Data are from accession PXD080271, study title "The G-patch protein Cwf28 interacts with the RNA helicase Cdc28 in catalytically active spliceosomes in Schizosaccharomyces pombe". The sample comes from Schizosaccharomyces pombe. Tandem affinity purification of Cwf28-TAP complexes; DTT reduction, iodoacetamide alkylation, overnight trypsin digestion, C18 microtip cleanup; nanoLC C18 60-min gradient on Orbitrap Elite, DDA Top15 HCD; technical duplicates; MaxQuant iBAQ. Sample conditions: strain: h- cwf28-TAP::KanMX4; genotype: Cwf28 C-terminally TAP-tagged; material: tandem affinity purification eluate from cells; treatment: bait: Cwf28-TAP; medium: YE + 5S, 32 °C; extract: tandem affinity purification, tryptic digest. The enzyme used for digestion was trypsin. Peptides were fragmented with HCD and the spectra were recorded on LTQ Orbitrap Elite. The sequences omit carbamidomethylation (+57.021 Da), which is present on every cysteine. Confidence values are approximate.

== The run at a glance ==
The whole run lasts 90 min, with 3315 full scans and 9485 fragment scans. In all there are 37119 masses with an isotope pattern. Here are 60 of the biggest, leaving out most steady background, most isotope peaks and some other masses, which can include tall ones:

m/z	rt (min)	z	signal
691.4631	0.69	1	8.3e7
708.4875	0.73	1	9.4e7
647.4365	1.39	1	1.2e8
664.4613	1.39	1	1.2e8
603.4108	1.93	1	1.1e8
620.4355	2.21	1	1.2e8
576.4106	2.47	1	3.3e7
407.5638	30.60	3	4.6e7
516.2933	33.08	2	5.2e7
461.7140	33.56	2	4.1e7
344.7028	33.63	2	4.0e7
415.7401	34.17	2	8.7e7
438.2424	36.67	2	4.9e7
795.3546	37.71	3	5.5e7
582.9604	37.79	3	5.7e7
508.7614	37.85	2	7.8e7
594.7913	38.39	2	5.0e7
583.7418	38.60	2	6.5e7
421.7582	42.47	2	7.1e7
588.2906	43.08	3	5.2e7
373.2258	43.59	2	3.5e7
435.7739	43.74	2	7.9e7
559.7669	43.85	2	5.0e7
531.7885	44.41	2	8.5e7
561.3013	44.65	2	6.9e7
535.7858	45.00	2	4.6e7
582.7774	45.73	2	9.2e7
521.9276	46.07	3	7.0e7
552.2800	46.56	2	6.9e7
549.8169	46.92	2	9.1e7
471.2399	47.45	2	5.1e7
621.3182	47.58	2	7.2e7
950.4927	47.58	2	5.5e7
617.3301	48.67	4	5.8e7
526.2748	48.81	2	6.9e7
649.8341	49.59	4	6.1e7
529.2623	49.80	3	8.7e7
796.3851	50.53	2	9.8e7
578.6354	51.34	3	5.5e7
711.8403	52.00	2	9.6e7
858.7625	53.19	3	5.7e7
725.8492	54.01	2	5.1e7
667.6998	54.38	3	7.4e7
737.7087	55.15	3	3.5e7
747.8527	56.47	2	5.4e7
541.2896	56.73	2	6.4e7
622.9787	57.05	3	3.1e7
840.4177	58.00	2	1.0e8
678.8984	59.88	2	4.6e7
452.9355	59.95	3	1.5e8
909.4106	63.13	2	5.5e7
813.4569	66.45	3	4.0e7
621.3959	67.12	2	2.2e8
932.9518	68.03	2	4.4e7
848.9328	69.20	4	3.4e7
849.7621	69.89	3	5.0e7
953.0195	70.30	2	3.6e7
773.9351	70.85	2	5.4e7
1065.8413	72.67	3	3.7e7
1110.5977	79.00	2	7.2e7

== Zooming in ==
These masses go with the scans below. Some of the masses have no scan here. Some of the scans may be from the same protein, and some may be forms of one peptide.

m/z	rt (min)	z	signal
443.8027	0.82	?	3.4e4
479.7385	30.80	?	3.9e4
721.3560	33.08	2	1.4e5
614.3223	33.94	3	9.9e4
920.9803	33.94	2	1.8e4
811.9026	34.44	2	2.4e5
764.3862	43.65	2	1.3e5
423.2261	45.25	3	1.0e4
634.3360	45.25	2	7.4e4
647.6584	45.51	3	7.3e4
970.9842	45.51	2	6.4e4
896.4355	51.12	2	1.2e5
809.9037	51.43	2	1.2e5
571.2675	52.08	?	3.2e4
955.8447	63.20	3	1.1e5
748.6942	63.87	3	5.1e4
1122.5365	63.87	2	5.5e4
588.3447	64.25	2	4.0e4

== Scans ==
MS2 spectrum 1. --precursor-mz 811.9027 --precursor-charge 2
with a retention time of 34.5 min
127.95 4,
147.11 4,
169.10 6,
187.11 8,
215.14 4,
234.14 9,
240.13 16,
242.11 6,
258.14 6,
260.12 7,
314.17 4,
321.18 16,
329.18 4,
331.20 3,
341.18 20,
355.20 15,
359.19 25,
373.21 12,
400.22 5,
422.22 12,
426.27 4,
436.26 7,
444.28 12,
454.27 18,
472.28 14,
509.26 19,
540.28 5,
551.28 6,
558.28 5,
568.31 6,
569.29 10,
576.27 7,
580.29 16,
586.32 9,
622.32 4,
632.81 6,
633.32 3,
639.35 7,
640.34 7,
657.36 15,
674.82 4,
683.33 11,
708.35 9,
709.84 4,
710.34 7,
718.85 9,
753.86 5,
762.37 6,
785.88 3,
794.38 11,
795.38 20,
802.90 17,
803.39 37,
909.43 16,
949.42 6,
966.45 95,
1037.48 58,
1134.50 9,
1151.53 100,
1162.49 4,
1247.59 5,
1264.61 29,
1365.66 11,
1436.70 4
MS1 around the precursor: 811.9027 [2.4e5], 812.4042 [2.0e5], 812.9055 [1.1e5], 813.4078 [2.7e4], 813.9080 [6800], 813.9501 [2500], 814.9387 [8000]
Sequence: VSATLNAGNSQASTSSK
How sure: 99%
Source protein: GYF domain-containing protein mpd2 (mpd2, O36025)
Fragment matches:
y1 +K 147.11
y2 +S 234.14
y3 +S 321.18
y4 +T 422.22
y5 +S 509.26
y6 +A 580.29
y7 +Q 708.35
y8 +S 795.38
y9 +N 909.43
y10 +G 966.45
y11 +A 1037.48
y12 +N 1151.53
y12++ 576.27
y13 +L 1264.61
y13++ 632.81
y14 +T 1365.66
y14++ 683.33
y15 +A 1436.70
y15++ 718.85
y16++ +S 762.37
b2 +VS 187.11
b3 +A 258.14
b4 +T 359.19
b5 +L 472.28
b6 +N 586.32
b7 +A 657.36
y10-NH3 949.42
y12-NH3 1134.50
y13-NH3 1247.59
y14-NH3++ 674.82
y15-H2O++ 709.84
y15-NH3++ 710.34
y16-NH3++ 753.86
b2-H2O 169.10
b3-H2O 240.13
b4-H2O 341.18
b5-H2O 454.27
b6-H2O 568.31
b6-NH3 569.29
b7-H2O 639.35
b7-NH3 640.34
a4 331.20
a5 444.28
prec-H2O++ 802.90
prec-NH3++ 803.39
int TL 215.14
int SAT-H2O 242.11
int SAT 260.12
int TLN 329.18
int SATL 373.21
int ATLN 400.22

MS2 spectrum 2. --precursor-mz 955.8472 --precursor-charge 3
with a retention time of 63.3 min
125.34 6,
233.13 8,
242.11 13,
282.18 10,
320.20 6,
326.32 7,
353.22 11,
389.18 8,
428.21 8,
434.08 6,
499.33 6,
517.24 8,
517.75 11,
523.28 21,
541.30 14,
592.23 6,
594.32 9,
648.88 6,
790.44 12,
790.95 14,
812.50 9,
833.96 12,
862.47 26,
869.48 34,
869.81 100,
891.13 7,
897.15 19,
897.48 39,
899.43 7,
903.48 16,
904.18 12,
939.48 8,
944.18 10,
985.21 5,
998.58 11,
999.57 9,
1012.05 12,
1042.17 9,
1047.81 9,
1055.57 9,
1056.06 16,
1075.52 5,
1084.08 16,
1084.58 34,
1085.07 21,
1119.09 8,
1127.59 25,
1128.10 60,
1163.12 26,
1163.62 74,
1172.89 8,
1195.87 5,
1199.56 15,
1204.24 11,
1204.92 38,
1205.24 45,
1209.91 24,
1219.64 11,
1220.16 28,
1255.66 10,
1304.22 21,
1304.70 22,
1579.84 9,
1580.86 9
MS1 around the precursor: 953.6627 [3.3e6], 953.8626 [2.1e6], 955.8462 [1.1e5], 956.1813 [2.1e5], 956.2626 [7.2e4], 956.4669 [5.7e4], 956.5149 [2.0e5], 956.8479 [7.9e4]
Sequence: ASTPALASGSIWGSPSVINAWANKPAALK
How sure: 90%
Source protein: GYF domain-containing protein mpd2 (mpd2, O36025)
Fragment matches:
y5 499.33
y8 +ANK 812.50
y9 +W 998.58
y12++ +INA 648.88
y15++ +PSV 790.44
y16++ +S 833.96
y17++ +G 862.47
y19++ +IW 1012.05
y20++ +S 1055.57
y21++ +G 1084.08
y22++ +S 1127.59
y23++ +A 1163.12
y24++ +L 1219.64
b5 428.21
b6 +L 541.30
y22-NH3++ 1119.09
b3-H2O 242.11
b6-H2O 523.28
b7-H2O 594.32
int PAL 282.18
int PALA 353.22
y20++ 13C 1056.06
y21++ 13C 1084.58

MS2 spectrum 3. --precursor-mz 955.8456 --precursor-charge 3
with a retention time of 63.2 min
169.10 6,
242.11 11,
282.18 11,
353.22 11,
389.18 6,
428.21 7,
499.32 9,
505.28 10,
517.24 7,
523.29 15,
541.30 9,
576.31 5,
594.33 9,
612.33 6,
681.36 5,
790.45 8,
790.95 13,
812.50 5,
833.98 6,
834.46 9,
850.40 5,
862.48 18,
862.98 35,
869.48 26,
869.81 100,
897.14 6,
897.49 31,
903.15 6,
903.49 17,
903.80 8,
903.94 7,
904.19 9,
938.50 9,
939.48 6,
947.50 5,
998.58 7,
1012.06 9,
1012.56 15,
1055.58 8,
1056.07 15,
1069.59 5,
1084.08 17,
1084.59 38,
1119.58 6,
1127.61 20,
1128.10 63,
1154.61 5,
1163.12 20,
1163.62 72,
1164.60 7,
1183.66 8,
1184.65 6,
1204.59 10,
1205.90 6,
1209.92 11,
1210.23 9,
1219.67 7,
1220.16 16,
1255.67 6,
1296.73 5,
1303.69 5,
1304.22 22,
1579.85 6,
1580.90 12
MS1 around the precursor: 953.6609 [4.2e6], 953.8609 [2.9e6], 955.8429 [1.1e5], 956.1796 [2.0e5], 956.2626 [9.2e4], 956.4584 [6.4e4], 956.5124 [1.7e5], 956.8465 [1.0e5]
Same precursor as scan 2 and at about the same time. Recurring here: that scan's y15++, y16++, y17++, y19++, y20++, y21++, y22++ and y23++.
Sequence: ASTPALASGSIWGSPSVINAWANKPAALK
How sure: 99%
Source protein: GYF domain-containing protein mpd2 (mpd2, O36025)
Fragment matches:
y5 499.32
y8 +ANK 812.50
y9 +W 998.58
y11 +NA 1183.66
y12 +I 1296.73
y15++ +PSV 790.45
y16++ +S 833.98
y17++ +G 862.48
y19++ +IW 1012.06
y20++ +S 1055.58
y21++ +G 1084.08
y22++ +S 1127.61
y23++ +A 1163.12
y24++ +L 1219.67
y26+++ +PA 869.48
b5 428.21
b6 +L 541.30
b7 +A 612.33
b27++ 1303.69
y23-NH3++ 1154.61
b3-H2O 242.11
b6-H2O 523.29
b7-H2O 594.33
b8-H2O 681.36
b11-H2O 938.50
int PAL 282.18
int PALA 353.22
y15++ 13C 790.95
y17++ 13C 862.98
y19++ 13C 1012.56
y21++ 13C 1084.59
y24++ 13C 1220.16

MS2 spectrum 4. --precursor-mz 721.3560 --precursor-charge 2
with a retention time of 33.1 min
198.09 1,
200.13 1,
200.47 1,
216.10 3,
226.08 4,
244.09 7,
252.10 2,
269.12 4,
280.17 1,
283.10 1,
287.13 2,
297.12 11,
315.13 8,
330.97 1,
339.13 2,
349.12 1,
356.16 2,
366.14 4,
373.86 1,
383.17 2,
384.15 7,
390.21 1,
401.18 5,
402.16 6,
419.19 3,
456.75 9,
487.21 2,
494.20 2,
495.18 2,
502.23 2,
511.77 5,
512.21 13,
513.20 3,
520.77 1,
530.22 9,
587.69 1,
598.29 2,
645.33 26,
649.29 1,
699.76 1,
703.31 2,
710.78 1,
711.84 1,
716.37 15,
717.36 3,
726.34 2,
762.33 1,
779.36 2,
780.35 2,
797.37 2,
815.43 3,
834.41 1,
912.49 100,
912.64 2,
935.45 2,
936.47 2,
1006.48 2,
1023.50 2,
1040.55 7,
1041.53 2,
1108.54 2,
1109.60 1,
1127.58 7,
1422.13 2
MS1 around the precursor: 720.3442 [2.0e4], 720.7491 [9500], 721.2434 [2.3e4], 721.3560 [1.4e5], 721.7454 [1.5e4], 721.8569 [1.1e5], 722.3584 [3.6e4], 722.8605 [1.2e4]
Sequence: ENASQPVAPSASQR
How sure: 99%
Source protein: GYF domain-containing protein mpd2 (mpd2, O36025)
Fragment matches:
y3 +SQR 390.21
y6 +PSA 645.33
y7 +A 716.37
y8 +V 815.43
y9 +P 912.49
y9++ 456.75
y10 +Q 1040.55
y10++ 520.77
y11 +S 1127.58
b2 +EN 244.09
b3 +A 315.13
b4 +S 402.16
b5 +Q 530.22
b7 +PV 726.34
b8 +A 797.37
y10-H2O++ 511.77
b2-H2O 226.08
b3-H2O 297.12
b4-H2O 384.15
b5-H2O 512.21
b5-NH3 513.20
b8-H2O 779.36
b8-NH3 780.35
a2 216.10
a3 287.13
a5 502.23
int NASQ 401.18

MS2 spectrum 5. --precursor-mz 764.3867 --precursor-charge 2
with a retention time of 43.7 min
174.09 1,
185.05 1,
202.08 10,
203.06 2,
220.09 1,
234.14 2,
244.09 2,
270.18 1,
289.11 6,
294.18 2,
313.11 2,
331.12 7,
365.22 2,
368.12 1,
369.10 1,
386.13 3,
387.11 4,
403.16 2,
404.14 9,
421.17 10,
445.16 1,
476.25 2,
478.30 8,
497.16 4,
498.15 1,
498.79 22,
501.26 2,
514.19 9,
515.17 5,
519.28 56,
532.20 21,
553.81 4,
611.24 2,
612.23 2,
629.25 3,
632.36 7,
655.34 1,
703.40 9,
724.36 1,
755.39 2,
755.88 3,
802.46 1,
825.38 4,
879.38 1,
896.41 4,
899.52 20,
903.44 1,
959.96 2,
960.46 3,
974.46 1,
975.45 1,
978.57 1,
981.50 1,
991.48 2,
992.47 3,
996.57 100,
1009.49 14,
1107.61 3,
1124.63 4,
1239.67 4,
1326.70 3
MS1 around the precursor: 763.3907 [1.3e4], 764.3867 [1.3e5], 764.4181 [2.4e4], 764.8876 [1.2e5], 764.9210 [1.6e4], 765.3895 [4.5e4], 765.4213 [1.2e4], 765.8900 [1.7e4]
Sequence: SNSDQPPVAIPSTSK
How sure: 99%
Source protein: GYF domain-containing protein mpd2 (mpd2, O36025)
Fragment matches:
y2 +SK 234.14
y5 +PST 519.28
y6 +I 632.36
y7 +A 703.40
y8 +V 802.46
y9 +P 899.52
y10 +P 996.57
y10++ 498.79
y11 +Q 1124.63
y12 +D 1239.67
y13 +S 1326.70
b2 +SN 202.08
b3 +S 289.11
b4 +D 404.14
b5 +Q 532.20
b6 +P 629.25
b8 +PV 825.38
b9 +A 896.41
b10 +I 1009.49
y5-H2O 501.26
y10-H2O 978.57
y11-NH3 1107.61
y11-H2O++ 553.81
y13-NH3++ 655.34
b2-NH3 185.05
b4-H2O 386.13
b4-NH3 387.11
b5-H2O 514.19
b5-NH3 515.17
b6-H2O 611.24
b6-NH3 612.23
b9-NH3 879.38
b10-H2O 991.48
b10-NH3 992.47
a2 174.09
a10 981.50
prec-H2O++ 755.39
prec-NH3++ 755.88
int SD 203.06
int DQ 244.09
int PPV 294.18
int SDQ-H2O 313.11
int SDQ 331.12
int PPVA 365.22
int NSDQ 445.16
int PPVAI 478.30

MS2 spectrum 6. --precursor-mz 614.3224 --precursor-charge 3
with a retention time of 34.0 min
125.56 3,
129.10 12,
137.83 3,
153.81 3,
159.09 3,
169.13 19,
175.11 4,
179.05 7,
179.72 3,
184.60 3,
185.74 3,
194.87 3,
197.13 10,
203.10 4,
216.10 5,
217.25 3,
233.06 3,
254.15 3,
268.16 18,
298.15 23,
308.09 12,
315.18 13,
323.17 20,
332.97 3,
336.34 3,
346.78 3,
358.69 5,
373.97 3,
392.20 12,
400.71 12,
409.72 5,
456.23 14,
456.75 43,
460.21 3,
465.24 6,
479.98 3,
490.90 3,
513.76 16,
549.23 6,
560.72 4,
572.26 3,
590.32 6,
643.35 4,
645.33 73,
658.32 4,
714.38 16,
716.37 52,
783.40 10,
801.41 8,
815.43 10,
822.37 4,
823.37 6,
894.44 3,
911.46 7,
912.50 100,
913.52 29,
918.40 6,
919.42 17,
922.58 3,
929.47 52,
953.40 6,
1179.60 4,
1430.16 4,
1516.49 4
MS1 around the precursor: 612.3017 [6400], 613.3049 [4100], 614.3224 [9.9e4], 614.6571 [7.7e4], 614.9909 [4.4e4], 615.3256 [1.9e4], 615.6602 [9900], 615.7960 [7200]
Against scan 4, the neutral mass is about 399.25 Da heavier. The peaks in common include scan 4's y6, y7, y8 and y9++. Shifted by that mass: scan 4's b3 to 714.38 (b7 here), b4 to 801.41 (b8 here), b5 to 929.47 (b9 here).
Sequence: ASIKENASQPVAPSASQR
How sure: 90%
Source protein: GYF domain-containing protein mpd2 (mpd2, O36025)
Fragment matches:
y6 645.33
y6++ 323.17
y7 +A 716.37
y7++ 358.69
y8 +V 815.43
y9++ +P 456.75
b7 714.38
b8 +S 801.41
b9 +Q 929.47
b9++ 465.24
b10++ +P 513.76
b3-H2O 254.15
b8-H2O 783.40
b8-H2O++ 392.20
b9-H2O 911.46
b9-H2O++ 456.23
b12-NH3 1179.60
int PV-CO 169.13
int PV 197.13
int SQ 216.10
int PVA 268.16

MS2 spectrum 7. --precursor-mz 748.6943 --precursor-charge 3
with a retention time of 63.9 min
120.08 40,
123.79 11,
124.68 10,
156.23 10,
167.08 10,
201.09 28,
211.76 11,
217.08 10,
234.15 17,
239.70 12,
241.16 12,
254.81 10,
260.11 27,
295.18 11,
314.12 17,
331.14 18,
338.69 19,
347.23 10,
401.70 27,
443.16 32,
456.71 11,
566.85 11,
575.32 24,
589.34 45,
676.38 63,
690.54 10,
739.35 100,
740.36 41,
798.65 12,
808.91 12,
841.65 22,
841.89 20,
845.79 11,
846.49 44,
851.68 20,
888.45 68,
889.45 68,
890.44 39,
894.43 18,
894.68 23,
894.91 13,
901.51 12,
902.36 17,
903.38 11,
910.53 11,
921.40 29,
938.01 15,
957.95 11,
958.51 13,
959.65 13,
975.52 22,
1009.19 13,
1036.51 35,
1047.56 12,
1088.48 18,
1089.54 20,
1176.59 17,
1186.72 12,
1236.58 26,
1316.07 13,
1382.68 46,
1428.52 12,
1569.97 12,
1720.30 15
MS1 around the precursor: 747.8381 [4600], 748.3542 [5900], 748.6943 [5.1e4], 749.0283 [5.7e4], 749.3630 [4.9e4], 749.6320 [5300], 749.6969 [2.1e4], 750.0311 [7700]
Sequence: NANTSFTNAFSNEGISPGFLR
How sure: 90%
Source protein: GYF domain-containing protein mpd2 (mpd2, O36025)
Fragment matches:
y5 589.34
y5++ 295.18
y6 +S 676.38
y6++ 338.69
y8 +GI 846.49
y9 +E 975.52
y11 +SN 1176.59
b9 921.40
y9-NH3 958.51
b9-H2O 903.38
immonium F 120.08

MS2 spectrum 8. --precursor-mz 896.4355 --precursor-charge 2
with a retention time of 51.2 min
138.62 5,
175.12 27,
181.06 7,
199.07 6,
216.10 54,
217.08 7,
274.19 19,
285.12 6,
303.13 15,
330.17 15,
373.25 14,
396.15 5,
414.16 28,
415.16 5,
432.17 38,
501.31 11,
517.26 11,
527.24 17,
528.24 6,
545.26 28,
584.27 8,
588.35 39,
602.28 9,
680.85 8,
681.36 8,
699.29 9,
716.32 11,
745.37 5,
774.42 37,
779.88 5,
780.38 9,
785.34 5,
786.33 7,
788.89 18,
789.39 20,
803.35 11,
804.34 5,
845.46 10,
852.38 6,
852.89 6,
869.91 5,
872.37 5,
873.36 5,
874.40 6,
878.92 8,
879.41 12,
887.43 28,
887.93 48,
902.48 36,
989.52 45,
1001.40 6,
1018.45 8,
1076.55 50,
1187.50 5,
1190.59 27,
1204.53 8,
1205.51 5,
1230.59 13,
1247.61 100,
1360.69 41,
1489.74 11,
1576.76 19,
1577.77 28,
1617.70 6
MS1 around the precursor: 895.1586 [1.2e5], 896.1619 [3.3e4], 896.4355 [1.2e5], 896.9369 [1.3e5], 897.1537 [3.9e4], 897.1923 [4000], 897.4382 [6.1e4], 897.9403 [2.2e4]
Sequence: SQSELGNSSGAWSQVVR
How sure: 99%
Source protein: GYF domain-containing protein mpd2 (mpd2, O36025)
Fragment matches:
y1 +R 175.12
y2 +V 274.19
y3 +V 373.25
y4 +Q 501.31
y5 +S 588.35
y6 +W 774.42
y7 +A 845.46
y8 +G 902.48
y9 +S 989.52
y10 +S 1076.55
y11 +N 1190.59
y12 +G 1247.61
y13 +L 1360.69
y13++ 680.85
y14 +E 1489.74
y14++ 745.37
y15 +S 1576.76
y15++ 788.89
b2 +SQ 216.10
b3 +S 303.13
b4 +E 432.17
b5 +L 545.26
b6 +G 602.28
b7 +N 716.32
b8 +S 803.35
b11 +SGA 1018.45
b12 +W 1204.53
y12-NH3 1230.59
y15-H2O++ 779.88
y15-NH3++ 780.38
b2-NH3 199.07
b3-H2O 285.12
b4-H2O 414.16
b5-H2O 527.24
b6-H2O 584.27
b7-NH3 699.29
b8-H2O 785.34
b8-NH3 786.33
b9-H2O 872.37
b9-NH3 873.36
b12-NH3 1187.50
a5 517.26
prec-H2O++ 887.43
prec-NH3++ 887.93
int SE 217.08
int SEL 330.17
y15++ 13C 789.39
y15 13C 1577.77

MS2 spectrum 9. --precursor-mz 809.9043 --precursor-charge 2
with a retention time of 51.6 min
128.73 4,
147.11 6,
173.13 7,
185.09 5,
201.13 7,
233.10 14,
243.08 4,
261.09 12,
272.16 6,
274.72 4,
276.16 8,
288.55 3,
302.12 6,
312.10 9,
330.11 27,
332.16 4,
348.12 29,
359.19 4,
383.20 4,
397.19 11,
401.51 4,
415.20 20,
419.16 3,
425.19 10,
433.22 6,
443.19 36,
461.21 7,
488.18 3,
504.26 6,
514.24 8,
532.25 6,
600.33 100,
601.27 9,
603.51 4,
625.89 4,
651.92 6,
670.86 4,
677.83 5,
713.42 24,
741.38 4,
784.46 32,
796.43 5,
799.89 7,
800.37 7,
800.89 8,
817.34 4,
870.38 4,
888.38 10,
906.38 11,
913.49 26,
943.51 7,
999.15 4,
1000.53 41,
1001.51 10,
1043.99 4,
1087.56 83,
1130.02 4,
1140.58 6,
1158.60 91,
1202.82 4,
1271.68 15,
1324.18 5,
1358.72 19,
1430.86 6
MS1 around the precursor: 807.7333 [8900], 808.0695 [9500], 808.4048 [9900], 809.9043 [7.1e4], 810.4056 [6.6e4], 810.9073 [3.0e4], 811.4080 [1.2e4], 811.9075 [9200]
Sequence: EMSIASSEALPQVEK
How sure: 99%
Source protein: GYF domain-containing protein mpd2 (mpd2, O36025)
Fragment matches:
y1 +K 147.11
y2 +E 276.16
y5 +PQV 600.33
y6 +L 713.42
y7 +A 784.46
y8 +E 913.49
y9 +S 1000.53
y10 +S 1087.56
y11 +A 1158.60
y12 +I 1271.68
y13 +S 1358.72
b2 +EM 261.09
b3 +S 348.12
b4 +I 461.21
b5 +A 532.25
b9 906.38
y11-H2O 1140.58
y13-H2O++ 670.86
b2-H2O 243.08
b3-H2O 330.11
b4-H2O 443.19
b5-H2O 514.24
b6-H2O 601.27
b8-H2O 817.34
b9-H2O 888.38
a2 233.10
prec-H2O++ 800.89
int SI-CO 173.13
int SI 201.13
int MSI 332.16
int SIAS 359.19

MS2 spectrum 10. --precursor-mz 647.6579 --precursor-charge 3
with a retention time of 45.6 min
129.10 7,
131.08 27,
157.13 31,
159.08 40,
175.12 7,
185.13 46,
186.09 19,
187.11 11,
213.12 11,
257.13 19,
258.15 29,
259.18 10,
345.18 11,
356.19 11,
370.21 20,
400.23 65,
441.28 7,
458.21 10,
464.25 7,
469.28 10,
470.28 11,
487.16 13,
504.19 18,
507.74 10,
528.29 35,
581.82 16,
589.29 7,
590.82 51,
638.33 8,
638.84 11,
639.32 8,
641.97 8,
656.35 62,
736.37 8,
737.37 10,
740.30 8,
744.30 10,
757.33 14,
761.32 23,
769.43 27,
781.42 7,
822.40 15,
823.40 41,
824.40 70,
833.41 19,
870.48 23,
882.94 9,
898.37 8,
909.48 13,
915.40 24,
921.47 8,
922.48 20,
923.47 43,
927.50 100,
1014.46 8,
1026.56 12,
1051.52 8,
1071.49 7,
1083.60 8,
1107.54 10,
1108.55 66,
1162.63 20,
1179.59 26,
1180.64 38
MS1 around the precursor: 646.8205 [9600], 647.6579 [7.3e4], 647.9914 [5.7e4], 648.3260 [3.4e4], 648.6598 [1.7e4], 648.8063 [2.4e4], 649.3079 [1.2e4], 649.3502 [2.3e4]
Sequence: SAVSGNMNPGVGTLQQPQR
How sure: 99%
Source protein: GYF domain-containing protein mpd2 (mpd2, O36025)
Fragment matches:
y1 +R 175.12
y3 +PQ 400.23
y4 +Q 528.29
y5 +Q 656.35
y6 +L 769.43
y7 +T 870.48
y8 +G 927.50
y8++ 464.25
y9 +V 1026.56
y10 +G 1083.60
y11 +P 1180.64
y11++ 590.82
b2 +SA 159.08
b3 +V 258.15
b4 +S 345.18
b8 761.32
b10 +PG 915.40
b11 +V 1014.46
b12 +G 1071.49
y5-NH3 639.32
y8-H2O 909.48
y11-H2O 1162.63
y11-H2O++ 581.82
y12-H2O++ 638.84
y16-H2O++ 833.41
y17-H2O++ 882.94
b8-NH3 744.30
b10-NH3 898.37
a2 131.08
int VS 187.11
int QQ 257.13
int LQQ 370.21

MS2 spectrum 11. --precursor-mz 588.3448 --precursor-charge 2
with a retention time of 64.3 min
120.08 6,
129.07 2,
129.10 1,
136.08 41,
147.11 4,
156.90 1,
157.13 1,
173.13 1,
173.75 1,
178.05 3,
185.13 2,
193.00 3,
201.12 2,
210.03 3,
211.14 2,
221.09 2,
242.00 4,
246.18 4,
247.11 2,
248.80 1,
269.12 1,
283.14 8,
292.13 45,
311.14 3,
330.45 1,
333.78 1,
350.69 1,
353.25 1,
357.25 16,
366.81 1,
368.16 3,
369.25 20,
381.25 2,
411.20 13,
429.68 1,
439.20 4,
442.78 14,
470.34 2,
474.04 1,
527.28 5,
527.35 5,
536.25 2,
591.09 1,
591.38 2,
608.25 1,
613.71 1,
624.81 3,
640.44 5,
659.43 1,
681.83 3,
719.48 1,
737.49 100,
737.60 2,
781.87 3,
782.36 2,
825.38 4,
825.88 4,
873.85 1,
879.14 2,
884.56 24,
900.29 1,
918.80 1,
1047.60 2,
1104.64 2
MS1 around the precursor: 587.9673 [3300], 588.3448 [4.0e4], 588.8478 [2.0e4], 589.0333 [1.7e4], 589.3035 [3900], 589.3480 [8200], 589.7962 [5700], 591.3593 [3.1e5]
Sequence: AGYFPLGLPIK
How sure: 99%
Source protein: GYF domain-containing protein mpd2 (mpd2, O36025)
Fragment matches:
y1 +K 147.11
y3 +PI 357.25
y4 +L 470.34
y5 +G 527.35
y6 +L 640.44
y7 +P 737.49
y7++ 369.25
y8 +F 884.56
y8++ 442.78
y10 +GY 1104.64
b2 +AG 129.07
b3 +Y 292.13
b4 +F 439.20
b5 +P 536.25
y1-H2O 129.10
a4 411.20
int PL 211.14
int GY 221.09
int YF-CO 283.14
int YF 311.14
int GYF 368.16
int PLGL 381.25
int PLGLPI 591.38
immonium F 120.08
immonium Y 136.08

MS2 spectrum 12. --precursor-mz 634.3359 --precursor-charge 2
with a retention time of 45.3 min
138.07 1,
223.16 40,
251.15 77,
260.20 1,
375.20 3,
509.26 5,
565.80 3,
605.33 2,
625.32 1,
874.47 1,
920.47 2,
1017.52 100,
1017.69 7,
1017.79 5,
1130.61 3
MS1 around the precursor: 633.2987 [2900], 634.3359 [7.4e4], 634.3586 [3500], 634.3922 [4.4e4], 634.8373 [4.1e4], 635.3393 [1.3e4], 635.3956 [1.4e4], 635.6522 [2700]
Sequence: HLPSLDETISR
How sure: 90%
Source protein: GYF domain-containing protein mpd2 (mpd2, O36025)
Fragment matches:
y5 605.33
y8 +SLD 920.47
y9 +P 1017.52
y9++ 509.26
y10 +L 1130.61
y10++ 565.80
b2 +HL 251.15
a2 223.16

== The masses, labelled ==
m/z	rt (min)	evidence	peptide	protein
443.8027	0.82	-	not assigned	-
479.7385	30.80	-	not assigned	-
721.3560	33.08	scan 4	ENASQPVAPSASQR	mpd2
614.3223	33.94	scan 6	ASIKENASQPVAPSASQR	mpd2
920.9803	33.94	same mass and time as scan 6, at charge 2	ASIKENASQPVAPSASQR	mpd2
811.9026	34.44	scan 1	VSATLNAGNSQASTSSK	mpd2
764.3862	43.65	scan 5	SNSDQPPVAIPSTSK	mpd2
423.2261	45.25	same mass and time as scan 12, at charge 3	HLPSLDETISR	mpd2
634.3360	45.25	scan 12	HLPSLDETISR	mpd2
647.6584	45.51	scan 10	SAVSGNMNPGVGTLQQPQR	mpd2
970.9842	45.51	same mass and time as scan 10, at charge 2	SAVSGNMNPGVGTLQQPQR	mpd2
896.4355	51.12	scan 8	SQSELGNSSGAWSQVVR	mpd2
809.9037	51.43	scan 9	EMSIASSEALPQVEK	mpd2
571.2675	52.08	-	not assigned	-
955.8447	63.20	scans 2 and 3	ASTPALASGSIWGSPSVINAWANKPAALK	mpd2
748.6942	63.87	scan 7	NANTSFTNAFSNEGISPGFLR	mpd2
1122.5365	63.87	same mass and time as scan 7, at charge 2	NANTSFTNAFSNEGISPGFLR	mpd2
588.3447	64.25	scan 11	AGYFPLGLPIK	mpd2

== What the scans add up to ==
- Scans 1, 2, 3, 4, 5, 6, 7, 8, 9, 10, 11 and 12: 11 peptides of GYF domain-containing protein mpd2 (mpd2, O36025). These scans cover residues 140-160, 202-220, 333-350, 413-423, 634-674, 721-749, 842-858 and 951-967 of its 992 residues.